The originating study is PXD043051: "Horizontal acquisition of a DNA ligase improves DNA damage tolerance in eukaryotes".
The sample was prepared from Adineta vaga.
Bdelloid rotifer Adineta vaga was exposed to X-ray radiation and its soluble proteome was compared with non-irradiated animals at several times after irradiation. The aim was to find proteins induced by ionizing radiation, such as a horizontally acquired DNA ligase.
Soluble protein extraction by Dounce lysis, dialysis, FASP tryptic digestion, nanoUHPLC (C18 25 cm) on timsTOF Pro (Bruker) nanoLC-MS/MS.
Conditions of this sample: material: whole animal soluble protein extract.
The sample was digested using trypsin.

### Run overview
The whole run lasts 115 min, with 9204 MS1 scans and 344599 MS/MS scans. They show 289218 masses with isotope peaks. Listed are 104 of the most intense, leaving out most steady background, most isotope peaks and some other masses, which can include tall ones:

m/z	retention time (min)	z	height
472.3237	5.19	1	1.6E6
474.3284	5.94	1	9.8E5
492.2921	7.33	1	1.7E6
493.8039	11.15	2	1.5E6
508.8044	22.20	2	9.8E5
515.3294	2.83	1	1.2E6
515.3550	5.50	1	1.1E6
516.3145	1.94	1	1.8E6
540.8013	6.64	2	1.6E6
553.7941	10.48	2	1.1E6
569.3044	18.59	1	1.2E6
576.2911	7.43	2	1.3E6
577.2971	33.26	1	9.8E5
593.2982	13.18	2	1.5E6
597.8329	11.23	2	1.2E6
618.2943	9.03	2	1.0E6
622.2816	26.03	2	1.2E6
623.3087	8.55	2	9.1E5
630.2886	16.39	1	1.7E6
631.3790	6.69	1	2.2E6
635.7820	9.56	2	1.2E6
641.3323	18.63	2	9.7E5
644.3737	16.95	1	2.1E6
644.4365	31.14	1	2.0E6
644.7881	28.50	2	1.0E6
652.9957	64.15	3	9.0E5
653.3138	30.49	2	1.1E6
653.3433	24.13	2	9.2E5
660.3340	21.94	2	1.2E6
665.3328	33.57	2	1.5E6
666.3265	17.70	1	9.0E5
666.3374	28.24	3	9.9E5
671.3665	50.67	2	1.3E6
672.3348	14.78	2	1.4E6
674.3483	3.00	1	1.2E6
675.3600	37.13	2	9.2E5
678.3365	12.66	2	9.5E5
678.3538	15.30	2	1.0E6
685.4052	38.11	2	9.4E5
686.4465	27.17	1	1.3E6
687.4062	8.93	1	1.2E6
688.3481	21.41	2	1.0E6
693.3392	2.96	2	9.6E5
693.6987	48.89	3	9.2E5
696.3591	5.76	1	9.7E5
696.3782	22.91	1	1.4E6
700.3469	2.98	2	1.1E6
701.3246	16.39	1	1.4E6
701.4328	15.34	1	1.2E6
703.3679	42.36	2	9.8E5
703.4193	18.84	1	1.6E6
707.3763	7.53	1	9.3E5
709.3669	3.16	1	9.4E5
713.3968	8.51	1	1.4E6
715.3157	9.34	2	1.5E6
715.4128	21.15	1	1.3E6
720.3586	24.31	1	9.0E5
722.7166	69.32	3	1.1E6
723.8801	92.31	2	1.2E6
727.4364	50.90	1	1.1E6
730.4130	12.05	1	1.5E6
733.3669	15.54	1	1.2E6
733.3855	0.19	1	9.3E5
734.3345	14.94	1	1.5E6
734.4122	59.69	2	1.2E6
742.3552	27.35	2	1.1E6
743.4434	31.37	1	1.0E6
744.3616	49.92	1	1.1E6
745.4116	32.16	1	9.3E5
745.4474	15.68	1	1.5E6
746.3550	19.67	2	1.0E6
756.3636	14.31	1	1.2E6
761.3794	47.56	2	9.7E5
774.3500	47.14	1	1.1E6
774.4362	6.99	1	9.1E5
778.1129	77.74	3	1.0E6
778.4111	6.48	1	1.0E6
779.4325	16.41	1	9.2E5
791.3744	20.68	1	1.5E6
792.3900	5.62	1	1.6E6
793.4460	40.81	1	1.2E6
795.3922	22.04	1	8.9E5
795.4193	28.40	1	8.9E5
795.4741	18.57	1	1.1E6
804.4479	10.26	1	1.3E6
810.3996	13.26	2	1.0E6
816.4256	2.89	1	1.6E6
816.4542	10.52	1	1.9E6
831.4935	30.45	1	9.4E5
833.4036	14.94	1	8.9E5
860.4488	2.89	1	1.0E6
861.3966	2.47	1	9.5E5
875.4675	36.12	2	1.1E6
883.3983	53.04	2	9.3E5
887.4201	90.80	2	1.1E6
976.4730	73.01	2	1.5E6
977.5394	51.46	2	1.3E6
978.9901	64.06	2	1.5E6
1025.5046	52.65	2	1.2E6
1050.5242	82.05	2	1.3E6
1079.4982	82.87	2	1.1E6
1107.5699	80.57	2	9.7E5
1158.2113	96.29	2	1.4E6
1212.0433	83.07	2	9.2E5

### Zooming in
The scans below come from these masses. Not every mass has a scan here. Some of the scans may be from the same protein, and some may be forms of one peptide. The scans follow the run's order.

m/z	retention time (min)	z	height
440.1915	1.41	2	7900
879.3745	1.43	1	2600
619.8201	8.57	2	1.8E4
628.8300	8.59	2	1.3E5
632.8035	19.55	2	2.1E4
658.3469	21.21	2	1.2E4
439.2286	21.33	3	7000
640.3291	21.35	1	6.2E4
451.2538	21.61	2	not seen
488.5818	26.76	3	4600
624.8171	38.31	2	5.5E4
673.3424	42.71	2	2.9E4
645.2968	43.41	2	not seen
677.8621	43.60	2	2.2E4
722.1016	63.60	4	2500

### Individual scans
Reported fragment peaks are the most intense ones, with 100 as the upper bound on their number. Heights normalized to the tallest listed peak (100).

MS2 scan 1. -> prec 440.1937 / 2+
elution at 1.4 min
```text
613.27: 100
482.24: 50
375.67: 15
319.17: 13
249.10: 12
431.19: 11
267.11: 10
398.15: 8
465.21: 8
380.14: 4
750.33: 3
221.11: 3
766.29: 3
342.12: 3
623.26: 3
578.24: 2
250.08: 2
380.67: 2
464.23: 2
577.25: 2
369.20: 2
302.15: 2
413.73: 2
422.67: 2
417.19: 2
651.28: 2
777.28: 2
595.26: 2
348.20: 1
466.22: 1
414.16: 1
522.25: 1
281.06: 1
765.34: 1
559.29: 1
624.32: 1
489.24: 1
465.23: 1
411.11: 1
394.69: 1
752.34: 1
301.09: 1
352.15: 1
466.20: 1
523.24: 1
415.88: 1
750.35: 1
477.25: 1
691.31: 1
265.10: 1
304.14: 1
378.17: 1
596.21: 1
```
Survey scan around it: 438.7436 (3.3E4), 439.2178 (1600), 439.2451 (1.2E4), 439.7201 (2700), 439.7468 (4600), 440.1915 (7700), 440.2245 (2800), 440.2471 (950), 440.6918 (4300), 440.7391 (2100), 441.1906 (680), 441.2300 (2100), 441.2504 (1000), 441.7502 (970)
Ions assigned: b2-18 = 249.10 | b2 = 267.11 | y3-17 = 302.15 | y3 = 319.17 | y6^2 = 375.67 | b3-18 = 380.14 | b3 = 398.15 | p-18^2 = 431.19 | y4-18 = 464.23 | y4-17 = 465.21 | y4 = 482.24 | y5-18 = 595.26 | y5 = 613.27 | y6 = 750.33
Top hit: EHMYSGR (85%)

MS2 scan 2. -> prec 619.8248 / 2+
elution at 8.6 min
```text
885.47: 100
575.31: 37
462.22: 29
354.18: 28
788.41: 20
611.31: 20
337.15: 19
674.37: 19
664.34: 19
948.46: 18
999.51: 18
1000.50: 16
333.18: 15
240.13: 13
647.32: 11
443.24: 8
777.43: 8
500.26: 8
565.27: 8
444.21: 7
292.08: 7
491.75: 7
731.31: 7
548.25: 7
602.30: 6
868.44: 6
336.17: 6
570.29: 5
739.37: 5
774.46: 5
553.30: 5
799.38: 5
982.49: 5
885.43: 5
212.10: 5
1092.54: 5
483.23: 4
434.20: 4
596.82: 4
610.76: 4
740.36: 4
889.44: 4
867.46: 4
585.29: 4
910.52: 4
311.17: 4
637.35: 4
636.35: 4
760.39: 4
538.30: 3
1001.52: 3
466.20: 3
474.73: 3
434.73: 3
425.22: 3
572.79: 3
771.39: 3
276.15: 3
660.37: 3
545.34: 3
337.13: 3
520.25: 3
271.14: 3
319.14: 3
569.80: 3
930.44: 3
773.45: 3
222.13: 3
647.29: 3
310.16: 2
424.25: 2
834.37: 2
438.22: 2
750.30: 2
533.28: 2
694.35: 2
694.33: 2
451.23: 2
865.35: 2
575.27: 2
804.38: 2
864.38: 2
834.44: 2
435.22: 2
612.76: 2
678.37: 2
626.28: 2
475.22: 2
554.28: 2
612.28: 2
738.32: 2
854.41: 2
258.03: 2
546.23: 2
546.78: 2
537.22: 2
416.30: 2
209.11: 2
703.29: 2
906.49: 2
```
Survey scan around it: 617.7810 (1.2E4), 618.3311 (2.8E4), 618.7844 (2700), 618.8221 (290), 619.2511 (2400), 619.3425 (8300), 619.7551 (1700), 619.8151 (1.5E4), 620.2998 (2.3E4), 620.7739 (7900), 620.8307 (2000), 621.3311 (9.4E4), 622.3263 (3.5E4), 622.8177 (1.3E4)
Ions assigned: NP internal = 212.10 | b2-18 = 222.13 | b2 = 240.13 | y2 = 276.15 | PNV internal = 311.17 | y3 = 333.18 | b3-18 = 336.17 | b3-17 = 337.15 | b3 = 354.18 | NPNV internal = 425.22 | b4-17 = 434.20 | y8-17^2 = 434.73 | y8^2 = 443.24 | y4-18 = 444.21 | b4 = 451.23 | y4 = 462.22 | y9-17^2 = 491.75 | y9^2 = 500.26 | b10^2 = 546.78 | b5-17 = 548.25 | PNVIE internal = 553.30 | b5 = 565.27 | y5 = 575.31 | p-17^2 = 611.31 | a6 = 636.35 | b6-17 = 647.32 | b6 = 664.34 | y6 = 674.37 | y7-17 = 771.39 | b7 = 777.43 | y7 = 788.41 | y8-18 = 867.46 | y8-17 = 868.44 | y8 = 885.47 | b8-17 = 889.44 | y9-17 = 982.49 | y9 = 999.51 | b10 = 1092.54
Top hit: [Glu->pyro-Glu]-EKNPNVIEGEK (75%)

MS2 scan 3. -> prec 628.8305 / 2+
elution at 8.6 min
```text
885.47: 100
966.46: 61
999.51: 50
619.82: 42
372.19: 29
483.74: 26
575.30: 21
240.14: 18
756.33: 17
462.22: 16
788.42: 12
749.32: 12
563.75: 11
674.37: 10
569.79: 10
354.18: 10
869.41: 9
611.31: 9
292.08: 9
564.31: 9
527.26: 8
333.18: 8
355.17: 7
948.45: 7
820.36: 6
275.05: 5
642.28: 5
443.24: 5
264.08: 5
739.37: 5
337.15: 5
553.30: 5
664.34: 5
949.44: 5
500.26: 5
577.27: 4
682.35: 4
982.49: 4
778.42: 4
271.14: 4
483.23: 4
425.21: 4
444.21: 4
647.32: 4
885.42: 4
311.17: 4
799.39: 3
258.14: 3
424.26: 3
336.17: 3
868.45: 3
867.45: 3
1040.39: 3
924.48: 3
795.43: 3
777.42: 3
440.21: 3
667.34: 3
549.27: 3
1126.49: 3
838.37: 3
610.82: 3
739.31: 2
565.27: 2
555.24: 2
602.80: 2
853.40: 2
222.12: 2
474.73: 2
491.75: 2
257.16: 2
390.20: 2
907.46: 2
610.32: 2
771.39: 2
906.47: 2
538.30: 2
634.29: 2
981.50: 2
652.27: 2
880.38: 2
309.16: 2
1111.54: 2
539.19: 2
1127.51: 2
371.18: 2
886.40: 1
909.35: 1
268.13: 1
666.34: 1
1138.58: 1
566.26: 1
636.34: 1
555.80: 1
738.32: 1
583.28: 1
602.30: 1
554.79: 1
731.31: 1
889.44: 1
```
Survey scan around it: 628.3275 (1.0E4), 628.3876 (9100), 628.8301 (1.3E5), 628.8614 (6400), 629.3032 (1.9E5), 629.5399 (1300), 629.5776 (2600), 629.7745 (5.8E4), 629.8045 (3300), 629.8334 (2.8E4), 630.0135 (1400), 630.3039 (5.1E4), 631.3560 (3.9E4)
Ions assigned: b2-18 = 240.14 | b2 = 258.14 | PNV internal = 311.17 | y3 = 333.18 | b3-18 = 354.18 | b3 = 372.19 | PNVI internal = 424.26 | NPNV internal = 425.21 | y8^2 = 443.24 | y4-18 = 444.21 | y4 = 462.22 | y9-17^2 = 491.75 | y9^2 = 500.26 | PNVIE internal = 553.30 | y10-17^2 = 555.80 | y10^2 = 564.31 | b5-18 = 565.27 | b5-17 = 566.26 | y5 = 575.30 | b5 = 583.28 | PNVIEG internal = 610.32 | p-18^2 = 619.82 | b6-18 = 664.34 | y6 = 674.37 | b6 = 682.35 | y7-17 = 771.39 | b7-18 = 777.42 | b7-17 = 778.42 | y7 = 788.42 | b7 = 795.43 | y8-18 = 867.45 | y8-17 = 868.45 | y8 = 885.47 | b8-18 = 906.47 | b8-17 = 907.46 | b8 = 924.48 | b9 = 981.50 | y9-17 = 982.49 | y9 = 999.51
Top hit: EKNPNVIEGEK (99%)
Another precursor seems to contribute: MC[Carbamidomethyl]PINDHGDAK/2 at m/z 629.27, with b2 = 292.08 | y5 = 527.26 | y6 = 642.28 | y7 = 756.33 | y8 = 869.41 | y9 = 966.46 | b9 = 1040.39 | y10 = 1126.49

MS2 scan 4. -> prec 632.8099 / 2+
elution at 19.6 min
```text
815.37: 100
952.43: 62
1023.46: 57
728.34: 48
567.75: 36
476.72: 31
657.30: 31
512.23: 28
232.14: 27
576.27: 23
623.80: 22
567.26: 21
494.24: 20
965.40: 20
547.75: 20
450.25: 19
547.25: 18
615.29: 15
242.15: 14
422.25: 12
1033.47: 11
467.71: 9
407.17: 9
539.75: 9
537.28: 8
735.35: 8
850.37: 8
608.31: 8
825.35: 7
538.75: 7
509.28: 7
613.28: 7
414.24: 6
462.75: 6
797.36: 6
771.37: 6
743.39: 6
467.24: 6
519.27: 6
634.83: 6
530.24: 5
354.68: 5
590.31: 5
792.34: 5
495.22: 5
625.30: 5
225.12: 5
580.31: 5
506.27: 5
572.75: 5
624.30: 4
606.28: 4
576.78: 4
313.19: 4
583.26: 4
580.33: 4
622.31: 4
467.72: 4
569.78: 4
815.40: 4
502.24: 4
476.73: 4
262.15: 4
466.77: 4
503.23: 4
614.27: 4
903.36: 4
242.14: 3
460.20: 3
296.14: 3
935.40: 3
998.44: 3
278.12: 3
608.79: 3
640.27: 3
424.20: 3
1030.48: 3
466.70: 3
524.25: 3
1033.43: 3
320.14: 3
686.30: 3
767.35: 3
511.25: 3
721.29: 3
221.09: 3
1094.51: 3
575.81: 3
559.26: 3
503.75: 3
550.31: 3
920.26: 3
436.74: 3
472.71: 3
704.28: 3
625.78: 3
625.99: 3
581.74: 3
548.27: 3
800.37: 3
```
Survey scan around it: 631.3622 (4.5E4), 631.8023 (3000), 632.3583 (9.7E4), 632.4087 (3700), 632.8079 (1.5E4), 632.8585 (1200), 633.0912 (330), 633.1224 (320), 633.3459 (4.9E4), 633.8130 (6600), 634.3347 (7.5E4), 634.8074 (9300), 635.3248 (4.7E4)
Ions assigned: b2-17 = 225.12 | y2 = 232.14 | b2 = 242.15 | AHS internal = 296.14 | b3 = 313.19 | a4 = 422.25 | QAHS internal = 424.20 | b4 = 450.25 | y8-18^2 = 467.71 | y8^2 = 476.72 | y4 = 494.24 | y9-18^2 = 503.23 | a5 = 509.28 | y9^2 = 512.23 | b5-18 = 519.27 | b5 = 537.28 | y10-18^2 = 567.26 | y10-17^2 = 567.75 | y10^2 = 576.27 | b6-18 = 590.31 | b6 = 608.31 | p-18^2 = 623.80 | p-17^2 = 624.30 | y5-17 = 640.27 | y5 = 657.30 | y6 = 728.34 | a7 = 743.39 | b7 = 771.37 | y7-18 = 797.36 | y7 = 815.37 | y8-17 = 935.40 | y8 = 952.43 | y9 = 1023.46 | b9 = 1033.47
Top hit: LQAHSAYFDGR (99%)

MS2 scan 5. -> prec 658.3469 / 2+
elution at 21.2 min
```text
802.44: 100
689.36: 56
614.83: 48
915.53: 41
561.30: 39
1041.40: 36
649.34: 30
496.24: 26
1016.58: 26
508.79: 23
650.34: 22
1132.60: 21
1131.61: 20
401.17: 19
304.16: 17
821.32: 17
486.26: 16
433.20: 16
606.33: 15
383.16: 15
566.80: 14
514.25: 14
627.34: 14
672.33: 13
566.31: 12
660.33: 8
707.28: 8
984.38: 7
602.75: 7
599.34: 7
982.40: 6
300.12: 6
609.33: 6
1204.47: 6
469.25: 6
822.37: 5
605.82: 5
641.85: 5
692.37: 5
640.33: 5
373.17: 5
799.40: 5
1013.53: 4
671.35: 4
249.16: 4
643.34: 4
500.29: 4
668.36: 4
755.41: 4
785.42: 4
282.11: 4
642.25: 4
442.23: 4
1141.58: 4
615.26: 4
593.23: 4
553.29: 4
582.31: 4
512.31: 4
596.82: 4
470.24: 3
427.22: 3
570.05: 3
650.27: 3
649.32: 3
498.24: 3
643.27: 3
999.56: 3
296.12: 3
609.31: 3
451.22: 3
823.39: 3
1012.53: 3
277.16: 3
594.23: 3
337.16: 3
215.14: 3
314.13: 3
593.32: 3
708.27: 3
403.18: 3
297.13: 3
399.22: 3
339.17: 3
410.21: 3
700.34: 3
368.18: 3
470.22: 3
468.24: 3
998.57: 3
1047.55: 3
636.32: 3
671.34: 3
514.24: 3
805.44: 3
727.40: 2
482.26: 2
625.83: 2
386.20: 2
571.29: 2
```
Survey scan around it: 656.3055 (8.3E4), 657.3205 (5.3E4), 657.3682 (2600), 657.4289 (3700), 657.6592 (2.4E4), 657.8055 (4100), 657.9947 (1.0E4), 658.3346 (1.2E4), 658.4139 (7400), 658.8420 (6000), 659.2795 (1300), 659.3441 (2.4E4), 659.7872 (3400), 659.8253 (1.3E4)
Ions assigned: b3-18 = 282.11 | b3 = 300.12 | y2 = 304.16 | a4 = 373.17 | b4-18 = 383.16 | b4 = 401.17 | PDTL internal = 427.22 | y3 = 433.20 | a5 = 486.26 | b5-18 = 496.24 | y8-17^2 = 500.29 | y8^2 = 508.79 | b5 = 514.25 | y4 = 561.30 | y9^2 = 566.31 | y9^2+i = 566.80 | b10^2 = 571.29 | a6 = 599.34 | y10-18^2 = 605.82 | y10-17^2 = 606.33 | b6-18 = 609.33 | y10^2 = 614.83 | b6 = 627.34 | p-18^2 = 649.34 | PDTLLQ internal = 668.36 | y5-18 = 671.35 | y5-17 = 672.33 | y5 = 689.36 | a7 = 727.40 | b7 = 755.41 | y6-17 = 785.42 | y6 = 802.44 | y7 = 915.53 | y8-18 = 998.57 | y8-17 = 999.56 | b9 = 1012.53 | y8 = 1016.58 | y9 = 1131.61 | y9+i = 1132.60 | b10 = 1141.58
Top hit: SPDTLLQKEER (99%)

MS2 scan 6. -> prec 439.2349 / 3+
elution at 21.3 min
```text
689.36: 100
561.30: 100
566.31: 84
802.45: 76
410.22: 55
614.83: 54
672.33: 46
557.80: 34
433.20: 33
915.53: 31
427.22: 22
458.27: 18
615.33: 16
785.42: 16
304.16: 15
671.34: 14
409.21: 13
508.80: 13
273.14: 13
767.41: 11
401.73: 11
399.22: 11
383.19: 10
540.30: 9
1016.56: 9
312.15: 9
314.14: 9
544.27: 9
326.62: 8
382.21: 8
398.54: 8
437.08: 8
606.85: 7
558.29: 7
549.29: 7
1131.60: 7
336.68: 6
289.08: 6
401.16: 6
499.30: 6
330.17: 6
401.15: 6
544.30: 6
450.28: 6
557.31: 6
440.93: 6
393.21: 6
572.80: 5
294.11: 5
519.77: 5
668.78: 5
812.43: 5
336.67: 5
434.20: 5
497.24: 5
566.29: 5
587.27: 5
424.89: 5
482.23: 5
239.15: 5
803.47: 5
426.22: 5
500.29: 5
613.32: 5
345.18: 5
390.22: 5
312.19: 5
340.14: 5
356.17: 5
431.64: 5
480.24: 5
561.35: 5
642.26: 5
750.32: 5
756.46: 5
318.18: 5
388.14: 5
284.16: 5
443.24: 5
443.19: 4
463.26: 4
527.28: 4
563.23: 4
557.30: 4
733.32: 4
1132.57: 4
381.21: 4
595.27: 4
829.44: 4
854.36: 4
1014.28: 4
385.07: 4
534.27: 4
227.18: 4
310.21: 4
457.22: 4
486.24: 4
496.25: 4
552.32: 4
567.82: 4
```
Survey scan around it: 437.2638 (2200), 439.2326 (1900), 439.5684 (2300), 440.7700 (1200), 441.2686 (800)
The same neutral mass as scan 5, in a different charge state and at about the same time. The peaks in common include that scan's y5, y6, y7, y8, y8^2, y9, y9^2 and y10^2.
Ions assigned: LL internal = 227.18 | y2 = 304.16 | PDT internal = 314.14 | DTL internal = 330.17 | y5-17^2 = 336.67 | y5^2 = 345.18 | y6-17^2 = 393.21 | b4 = 401.16 | y6^2 = 401.73 | y10^3 = 410.22 | y3 = 433.20 | y7^2 = 458.27 | b5-18 = 496.25 | y8-17^2 = 500.29 | y8^2 = 508.80 | PDTLL internal = 540.30 | y4-17 = 544.27 | y9-18^2 = 557.30 | y9-17^2 = 557.80 | y4 = 561.30 | y9^2 = 566.31 | y10^2 = 614.83 | y5-18 = 671.34 | y5-17 = 672.33 | y5 = 689.36 | y6-17 = 785.42 | y6 = 802.45 | y7 = 915.53 | y8 = 1016.56 | y9 = 1131.60
Top hit: SPDTLLQKEER (99%)

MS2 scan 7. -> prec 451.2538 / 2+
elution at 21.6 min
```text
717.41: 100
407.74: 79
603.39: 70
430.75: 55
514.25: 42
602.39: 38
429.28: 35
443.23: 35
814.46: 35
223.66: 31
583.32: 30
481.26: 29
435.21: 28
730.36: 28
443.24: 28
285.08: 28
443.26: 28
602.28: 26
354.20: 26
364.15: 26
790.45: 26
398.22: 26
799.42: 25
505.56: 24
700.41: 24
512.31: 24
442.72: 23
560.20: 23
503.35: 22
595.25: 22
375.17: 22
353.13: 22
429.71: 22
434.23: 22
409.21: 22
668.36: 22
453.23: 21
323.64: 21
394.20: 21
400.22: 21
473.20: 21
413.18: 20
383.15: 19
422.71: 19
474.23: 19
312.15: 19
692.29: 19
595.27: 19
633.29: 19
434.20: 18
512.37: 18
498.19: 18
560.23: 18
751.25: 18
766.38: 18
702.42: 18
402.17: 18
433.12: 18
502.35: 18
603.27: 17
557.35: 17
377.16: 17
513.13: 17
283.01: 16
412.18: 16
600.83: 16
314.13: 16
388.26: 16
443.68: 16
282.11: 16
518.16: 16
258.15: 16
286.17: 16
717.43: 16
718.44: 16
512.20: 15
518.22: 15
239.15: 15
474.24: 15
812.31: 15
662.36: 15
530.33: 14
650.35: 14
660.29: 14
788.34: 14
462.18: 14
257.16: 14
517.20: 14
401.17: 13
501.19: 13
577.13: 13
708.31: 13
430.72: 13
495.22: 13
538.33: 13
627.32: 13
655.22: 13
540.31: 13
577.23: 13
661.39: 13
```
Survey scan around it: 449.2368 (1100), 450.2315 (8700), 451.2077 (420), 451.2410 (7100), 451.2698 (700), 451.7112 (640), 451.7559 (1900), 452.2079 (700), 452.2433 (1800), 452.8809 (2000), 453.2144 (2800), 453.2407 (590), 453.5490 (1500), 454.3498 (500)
Compared with scan 5, the neutral mass is about 414.19 Da lighter. Shared peaks include scan 5's b4 and b5. Shifted by that mass, divided by the ion's charge: scan 5's y6 to 388.26 (y3 here), y8 to 602.39 (y5 here), y9 to 717.41 (y6 here), y10^2 to 407.74 (y7^2 here).
Ions assigned: y2-17 = 258.15 | b3-18 = 282.11 | b4-18 = 383.15 | y3 = 388.26 | b4 = 401.17 | y7^2 = 407.74 | b5 = 514.25 | y5 = 602.39 | b6 = 627.32 | y6 = 717.41 | y7 = 814.46
Top hit: SPDTLLQK (98%)

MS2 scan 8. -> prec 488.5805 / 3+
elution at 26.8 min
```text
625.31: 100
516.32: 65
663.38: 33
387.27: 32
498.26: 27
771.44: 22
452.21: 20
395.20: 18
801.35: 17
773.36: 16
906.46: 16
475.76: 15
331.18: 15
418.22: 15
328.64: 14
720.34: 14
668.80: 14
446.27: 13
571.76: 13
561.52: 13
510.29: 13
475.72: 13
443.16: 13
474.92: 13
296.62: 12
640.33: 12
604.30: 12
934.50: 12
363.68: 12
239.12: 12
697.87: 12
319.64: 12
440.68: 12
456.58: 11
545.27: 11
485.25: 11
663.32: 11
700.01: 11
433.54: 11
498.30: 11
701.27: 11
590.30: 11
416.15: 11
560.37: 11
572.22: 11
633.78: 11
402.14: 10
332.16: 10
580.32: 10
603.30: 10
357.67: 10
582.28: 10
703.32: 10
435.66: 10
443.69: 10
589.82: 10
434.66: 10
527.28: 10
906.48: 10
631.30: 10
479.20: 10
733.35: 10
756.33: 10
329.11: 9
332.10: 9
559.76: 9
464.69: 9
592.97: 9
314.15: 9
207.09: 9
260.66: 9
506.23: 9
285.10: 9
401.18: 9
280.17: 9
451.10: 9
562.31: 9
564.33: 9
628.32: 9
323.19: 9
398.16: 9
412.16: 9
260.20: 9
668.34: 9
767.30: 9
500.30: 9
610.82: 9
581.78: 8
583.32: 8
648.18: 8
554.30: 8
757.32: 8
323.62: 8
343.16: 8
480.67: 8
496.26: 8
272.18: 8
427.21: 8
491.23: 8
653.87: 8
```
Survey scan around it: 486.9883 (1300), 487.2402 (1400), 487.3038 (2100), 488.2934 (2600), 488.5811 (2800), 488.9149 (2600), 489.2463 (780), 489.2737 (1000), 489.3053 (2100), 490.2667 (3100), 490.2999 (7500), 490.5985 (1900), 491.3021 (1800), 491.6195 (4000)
Ions assigned: y5-18^2 = 323.19 | y3 = 387.27 | b3 = 395.20 | b6^2 = 401.18 | y4-18 = 498.30 | y4 = 516.32 | y5 = 663.38 | a6 = 773.36 | b6 = 801.35 | y7 = 906.48
Top hit: KEHYNEFEIVR (60%)

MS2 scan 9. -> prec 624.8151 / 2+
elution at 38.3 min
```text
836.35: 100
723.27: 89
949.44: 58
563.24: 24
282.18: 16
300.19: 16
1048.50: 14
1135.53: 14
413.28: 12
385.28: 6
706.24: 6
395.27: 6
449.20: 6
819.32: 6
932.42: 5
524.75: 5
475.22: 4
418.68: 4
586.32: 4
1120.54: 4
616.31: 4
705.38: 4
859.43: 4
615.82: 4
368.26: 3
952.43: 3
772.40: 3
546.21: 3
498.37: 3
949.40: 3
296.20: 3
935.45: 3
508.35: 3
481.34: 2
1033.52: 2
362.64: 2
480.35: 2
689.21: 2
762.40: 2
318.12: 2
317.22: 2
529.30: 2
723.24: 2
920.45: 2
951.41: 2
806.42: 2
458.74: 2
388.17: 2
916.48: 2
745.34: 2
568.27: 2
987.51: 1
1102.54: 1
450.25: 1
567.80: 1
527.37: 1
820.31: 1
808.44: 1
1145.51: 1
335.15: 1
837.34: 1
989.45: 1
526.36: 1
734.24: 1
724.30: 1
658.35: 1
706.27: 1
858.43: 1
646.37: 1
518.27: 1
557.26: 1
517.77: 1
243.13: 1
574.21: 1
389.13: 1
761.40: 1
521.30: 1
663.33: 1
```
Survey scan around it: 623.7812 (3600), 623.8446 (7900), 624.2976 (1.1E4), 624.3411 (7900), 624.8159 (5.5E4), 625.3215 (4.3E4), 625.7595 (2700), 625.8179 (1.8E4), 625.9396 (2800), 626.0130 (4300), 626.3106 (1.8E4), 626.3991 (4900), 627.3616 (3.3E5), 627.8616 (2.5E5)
Ions assigned: b3-18 = 282.18 | b3 = 300.19 | y2-17 = 318.12 | y2 = 335.15 | a4 = 385.28 | LC[Carbamidomethyl]N internal = 388.17 | C[Carbamidomethyl]NN internal = 389.13 | b4-18 = 395.27 | b4 = 413.28 | y6^2 = 418.68 | y3 = 449.20 | y7^2 = 475.22 | a5 = 498.37 | b5-18 = 508.35 | y8^2 = 524.75 | b5 = 526.36 | y4-17 = 546.21 | y4 = 563.24 | y9^2 = 568.27 | y5-17 = 706.24 | y5 = 723.27 | y6-17 = 819.32 | y6 = 836.35 | y7 = 949.44 | y8 = 1048.50 | y9 = 1135.53
Top hit: LSVLLC[Carbamidomethyl]NNC[Carbamidomethyl]R (99%)

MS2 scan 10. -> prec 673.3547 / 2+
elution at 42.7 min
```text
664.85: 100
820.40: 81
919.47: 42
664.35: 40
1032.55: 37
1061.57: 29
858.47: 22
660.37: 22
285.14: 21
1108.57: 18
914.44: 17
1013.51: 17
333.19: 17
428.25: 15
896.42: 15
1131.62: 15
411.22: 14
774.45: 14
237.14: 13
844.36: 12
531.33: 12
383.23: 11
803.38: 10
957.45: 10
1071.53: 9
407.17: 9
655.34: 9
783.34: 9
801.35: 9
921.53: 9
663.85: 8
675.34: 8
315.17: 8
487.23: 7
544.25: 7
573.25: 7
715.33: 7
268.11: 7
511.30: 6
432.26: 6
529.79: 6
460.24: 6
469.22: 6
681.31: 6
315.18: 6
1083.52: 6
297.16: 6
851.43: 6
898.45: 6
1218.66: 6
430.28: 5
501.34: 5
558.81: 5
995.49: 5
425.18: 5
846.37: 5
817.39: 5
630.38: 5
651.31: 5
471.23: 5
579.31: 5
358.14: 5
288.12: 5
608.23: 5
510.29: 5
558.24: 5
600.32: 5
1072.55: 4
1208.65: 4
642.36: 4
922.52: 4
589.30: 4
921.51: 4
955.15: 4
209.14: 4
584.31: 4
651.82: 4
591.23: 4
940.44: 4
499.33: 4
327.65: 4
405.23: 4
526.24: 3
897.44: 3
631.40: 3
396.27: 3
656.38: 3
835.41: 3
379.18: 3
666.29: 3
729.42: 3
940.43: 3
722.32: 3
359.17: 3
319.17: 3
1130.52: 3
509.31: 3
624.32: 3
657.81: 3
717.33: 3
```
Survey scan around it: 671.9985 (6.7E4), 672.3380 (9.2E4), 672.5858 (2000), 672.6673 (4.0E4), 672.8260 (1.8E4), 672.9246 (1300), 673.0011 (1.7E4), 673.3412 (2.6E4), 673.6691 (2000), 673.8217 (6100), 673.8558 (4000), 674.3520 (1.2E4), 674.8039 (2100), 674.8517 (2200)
Ions assigned: b3 = 288.12 | y2-18 = 315.18 | y2 = 333.19 | b4-18 = 407.17 | b4 = 425.18 | y3 = 432.26 | y8^2 = 529.79 | y10-17^2 = 600.32 | y5-17 = 656.38 | p-18^2 = 664.35 | y6 = 774.45 | b7-18 = 783.34 | b7 = 801.35 | b8-18 = 896.42 | b8 = 914.44 | y7 = 921.53 | b9-18 = 995.49 | b9 = 1013.51
Top hit: ETGHFTQLVWK (70%)

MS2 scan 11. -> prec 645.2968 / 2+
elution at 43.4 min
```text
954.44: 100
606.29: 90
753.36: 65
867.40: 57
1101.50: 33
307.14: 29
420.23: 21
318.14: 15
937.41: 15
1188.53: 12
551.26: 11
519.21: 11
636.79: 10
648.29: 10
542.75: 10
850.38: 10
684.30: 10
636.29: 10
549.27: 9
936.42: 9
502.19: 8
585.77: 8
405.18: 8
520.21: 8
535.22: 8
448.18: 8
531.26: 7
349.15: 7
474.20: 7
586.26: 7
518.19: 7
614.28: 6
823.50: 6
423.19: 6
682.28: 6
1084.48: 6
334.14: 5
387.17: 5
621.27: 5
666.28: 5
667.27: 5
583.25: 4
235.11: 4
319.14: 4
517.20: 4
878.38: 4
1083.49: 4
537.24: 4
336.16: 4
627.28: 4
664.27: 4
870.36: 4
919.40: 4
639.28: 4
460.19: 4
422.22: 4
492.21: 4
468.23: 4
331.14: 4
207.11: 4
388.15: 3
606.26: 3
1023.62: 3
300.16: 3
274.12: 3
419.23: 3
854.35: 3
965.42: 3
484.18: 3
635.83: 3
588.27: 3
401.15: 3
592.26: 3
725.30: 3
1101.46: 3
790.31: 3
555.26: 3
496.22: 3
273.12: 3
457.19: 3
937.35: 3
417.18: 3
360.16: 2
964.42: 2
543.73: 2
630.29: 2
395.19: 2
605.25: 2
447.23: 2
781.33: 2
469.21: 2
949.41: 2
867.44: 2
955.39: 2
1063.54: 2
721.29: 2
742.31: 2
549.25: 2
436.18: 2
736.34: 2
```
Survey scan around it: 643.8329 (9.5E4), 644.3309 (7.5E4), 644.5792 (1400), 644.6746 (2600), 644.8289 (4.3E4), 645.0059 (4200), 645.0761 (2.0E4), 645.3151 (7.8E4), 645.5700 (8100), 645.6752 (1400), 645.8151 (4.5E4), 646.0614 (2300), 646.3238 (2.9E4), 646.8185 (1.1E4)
Ions assigned: SF-28 internal = 207.11 | SF internal = 235.11 | IC[Carbamidomethyl] internal = 274.12 | GEI internal = 300.16 | y2 = 307.14 | b3-18 = 318.14 | FSN-18 internal = 331.14 | FGE internal = 334.14 | b3 = 336.16 | FSN internal = 349.15 | a4 = 395.19 | b4-18 = 405.18 | y3 = 420.23 | b4 = 423.19 | SFSN internal = 436.18 | FGEI internal = 447.23 | NFGE internal = 448.18 | GEIC[Carbamidomethyl] internal = 460.19 | y8-17^2 = 469.21 | FSNF internal = 496.22 | b5-18 = 519.21 | b5-17 = 520.21 | y4-18 = 531.26 | y9-17^2 = 542.75 | y4 = 549.27 | y9^2 = 551.26 | y10-18^2 = 585.77 | y10-17^2 = 586.26 | y5 = 606.29 | p-18^2 = 636.29 | p-18^2+i = 636.79 | b6-17 = 667.27 | b6 = 684.30 | y6 = 753.36 | y7-17 = 850.38 | y7 = 867.40 | b8 = 870.36 | y8-18 = 936.42 | y8-17 = 937.41 | y8 = 954.44 | y9-18 = 1083.49 | y9-17 = 1084.48 | y9 = 1101.50 | y10 = 1188.53
Top hit: TSFSNFGEIC[Carbamidomethyl]K (99%)

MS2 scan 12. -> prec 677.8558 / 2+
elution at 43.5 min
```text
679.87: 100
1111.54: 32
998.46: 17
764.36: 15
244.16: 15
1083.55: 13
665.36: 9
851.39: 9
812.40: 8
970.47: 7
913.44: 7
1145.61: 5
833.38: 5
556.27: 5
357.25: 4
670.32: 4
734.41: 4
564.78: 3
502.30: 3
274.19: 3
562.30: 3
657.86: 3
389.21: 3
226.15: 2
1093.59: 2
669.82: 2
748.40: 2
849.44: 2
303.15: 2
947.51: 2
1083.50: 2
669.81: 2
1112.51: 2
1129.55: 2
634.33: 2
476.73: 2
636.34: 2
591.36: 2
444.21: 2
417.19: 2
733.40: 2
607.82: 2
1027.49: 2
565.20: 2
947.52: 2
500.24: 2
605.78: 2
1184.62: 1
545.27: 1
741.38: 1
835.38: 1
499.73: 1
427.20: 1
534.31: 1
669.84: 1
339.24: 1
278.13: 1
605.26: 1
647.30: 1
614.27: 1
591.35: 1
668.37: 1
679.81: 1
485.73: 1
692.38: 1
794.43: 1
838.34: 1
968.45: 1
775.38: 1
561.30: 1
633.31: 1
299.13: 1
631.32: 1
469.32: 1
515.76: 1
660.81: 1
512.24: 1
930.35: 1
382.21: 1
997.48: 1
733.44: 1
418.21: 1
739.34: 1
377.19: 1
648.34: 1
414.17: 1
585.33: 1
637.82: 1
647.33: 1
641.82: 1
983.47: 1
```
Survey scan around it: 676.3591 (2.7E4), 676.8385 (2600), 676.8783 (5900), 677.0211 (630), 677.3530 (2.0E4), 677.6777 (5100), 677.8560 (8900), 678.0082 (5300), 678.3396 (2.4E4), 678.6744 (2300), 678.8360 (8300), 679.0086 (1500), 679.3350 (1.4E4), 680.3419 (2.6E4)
Ions assigned: y2-18 = 226.15 | y2 = 244.16 | b2-17 = 303.15 | y3-18 = 339.24 | y3 = 357.25 | b7-18^2 = 417.19 | b8^2 = 499.73 | b4-17 = 545.27 | b9^2 = 556.27 | b4 = 562.30 | y5 = 591.35 | b5-18 = 631.32 | b6 = 764.36 | b7-18 = 833.38 | b7 = 851.39 | a8 = 970.47 | b8 = 998.46 | a9 = 1083.55 | b9 = 1111.54
Top hit: YRIESDSFLPK (99%)

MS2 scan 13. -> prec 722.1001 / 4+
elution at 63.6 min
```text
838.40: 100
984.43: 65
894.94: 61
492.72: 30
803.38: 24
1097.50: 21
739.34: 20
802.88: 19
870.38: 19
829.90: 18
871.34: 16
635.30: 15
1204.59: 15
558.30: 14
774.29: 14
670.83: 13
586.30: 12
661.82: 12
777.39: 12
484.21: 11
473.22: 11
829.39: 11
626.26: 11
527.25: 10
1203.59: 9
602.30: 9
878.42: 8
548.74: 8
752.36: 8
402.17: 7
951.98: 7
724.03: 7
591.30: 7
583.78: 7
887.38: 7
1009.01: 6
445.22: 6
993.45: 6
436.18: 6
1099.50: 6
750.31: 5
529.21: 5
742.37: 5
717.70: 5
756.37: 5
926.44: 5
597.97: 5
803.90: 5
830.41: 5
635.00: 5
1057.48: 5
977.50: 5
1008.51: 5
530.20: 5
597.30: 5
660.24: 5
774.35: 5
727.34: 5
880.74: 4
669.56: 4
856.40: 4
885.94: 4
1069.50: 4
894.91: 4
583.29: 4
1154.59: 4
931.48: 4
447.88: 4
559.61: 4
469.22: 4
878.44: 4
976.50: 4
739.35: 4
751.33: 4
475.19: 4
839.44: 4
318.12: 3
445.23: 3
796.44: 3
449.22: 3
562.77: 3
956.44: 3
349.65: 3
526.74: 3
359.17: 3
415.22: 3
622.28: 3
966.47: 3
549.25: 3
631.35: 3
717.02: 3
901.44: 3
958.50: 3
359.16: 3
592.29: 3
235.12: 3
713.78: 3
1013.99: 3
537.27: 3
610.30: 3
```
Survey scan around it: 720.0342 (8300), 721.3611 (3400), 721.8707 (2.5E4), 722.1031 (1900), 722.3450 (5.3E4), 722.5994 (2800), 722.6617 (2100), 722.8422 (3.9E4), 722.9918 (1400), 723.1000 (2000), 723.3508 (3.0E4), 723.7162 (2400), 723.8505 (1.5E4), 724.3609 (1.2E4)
Ions assigned: PH internal = 235.12 | MNI internal = 359.17 | TYH internal = 402.17 | y3 = 415.22 | b8-17^2 = 484.21 | b8^2 = 492.72 | b9^2 = 549.25 | b5-18 = 592.29 | y10^2 = 602.30 | b5 = 610.30 | PHFDE internal = 626.26 | y5 = 635.30 | y11-18^2 = 661.82 | y11^2 = 670.83 | b6 = 739.34 | y6 = 750.31 | y12^2 = 752.36 | y13^2 = 802.88 | y13^2+i = 803.38 | y14-18^2 = 829.39 | y14-17^2 = 829.90 | y14^2 = 838.40 | b7 = 870.38 | y7 = 878.42 | y15-18^2 = 885.94 | y15^2 = 894.94 | b8 = 984.43 | y8 = 993.45 | y17^2 = 1008.51 | y17^2+i = 1009.01 | b9 = 1097.50 | y10 = 1203.59
Top hit: IPHFDEMNIIATYHPIDKDYGHMK (99%)

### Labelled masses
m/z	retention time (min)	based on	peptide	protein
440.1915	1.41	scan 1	EHMYSGR	Probable tRNA(His) guanylyltransferase (A0A814JTA4)
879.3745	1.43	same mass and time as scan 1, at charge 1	EHMYSGR	Probable tRNA(His) guanylyltransferase (A0A814JTA4)
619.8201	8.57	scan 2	[Glu->pyro-Glu]-EKNPNVIEGEK (uncertain)	Eukaryotic translation initiation factor 2 subunit 2 (A0A813TTQ8), if the peptide is right
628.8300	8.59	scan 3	EKNPNVIEGEK	Eukaryotic translation initiation factor 2 subunit 2 (A0A813TTQ8)
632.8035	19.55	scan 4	LQAHSAYFDGR	Probable tRNA(His) guanylyltransferase (A0A814JTA4)
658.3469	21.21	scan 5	SPDTLLQKEER	Eukaryotic translation initiation factor 2 subunit 2 (A0A813TTQ8)
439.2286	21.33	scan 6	SPDTLLQKEER	Eukaryotic translation initiation factor 2 subunit 2 (A0A813TTQ8)
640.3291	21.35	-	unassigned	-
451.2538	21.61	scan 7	SPDTLLQK	Eukaryotic translation initiation factor 2 subunit 2 (A0A813TTQ8)
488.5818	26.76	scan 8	KEHYNEFEIVR (uncertain)	Uncharacterized protein (A0A813YBS4), if the peptide is right
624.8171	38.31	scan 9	LSVLLC[Carbamidomethyl]NNC[Carbamidomethyl]R	Eukaryotic translation initiation factor 2 subunit 2 (A0A813TTQ8)
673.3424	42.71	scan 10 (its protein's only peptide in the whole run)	ETGHFTQLVWK (uncertain)	SCP domain-containing protein (A0A814EMI4), if the peptide is right (rests on one peptide)
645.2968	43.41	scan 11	TSFSNFGEIC[Carbamidomethyl]K	Eukaryotic translation initiation factor 2 subunit 2 (A0A813TTQ8)
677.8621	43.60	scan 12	YRIESDSFLPK	Uncharacterized protein (A0A819CYA4)
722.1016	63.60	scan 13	IPHFDEMNIIATYHPIDKDYGHMK	Uncharacterized protein (A0A813YBS4)

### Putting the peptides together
- Scans 1 and 4: 2 peptides of Probable tRNA(His) guanylyltransferase (EDS130_LOCUS16987, A0A814JTA4, Adineta ricciae). These scans cover residues 108-114 and 151-161 of its 316 residues.
- Scans 3, 5, 6, 7, 9 and 11: 5 peptides of Eukaryotic translation initiation factor 2 subunit 2 (XAT740_LOCUS3819, A0A813TTQ8, Adineta ricciae). These scans cover residues 148-158, 176-186 and 245-265 of its 563 residues. Scan 2 may belong here too.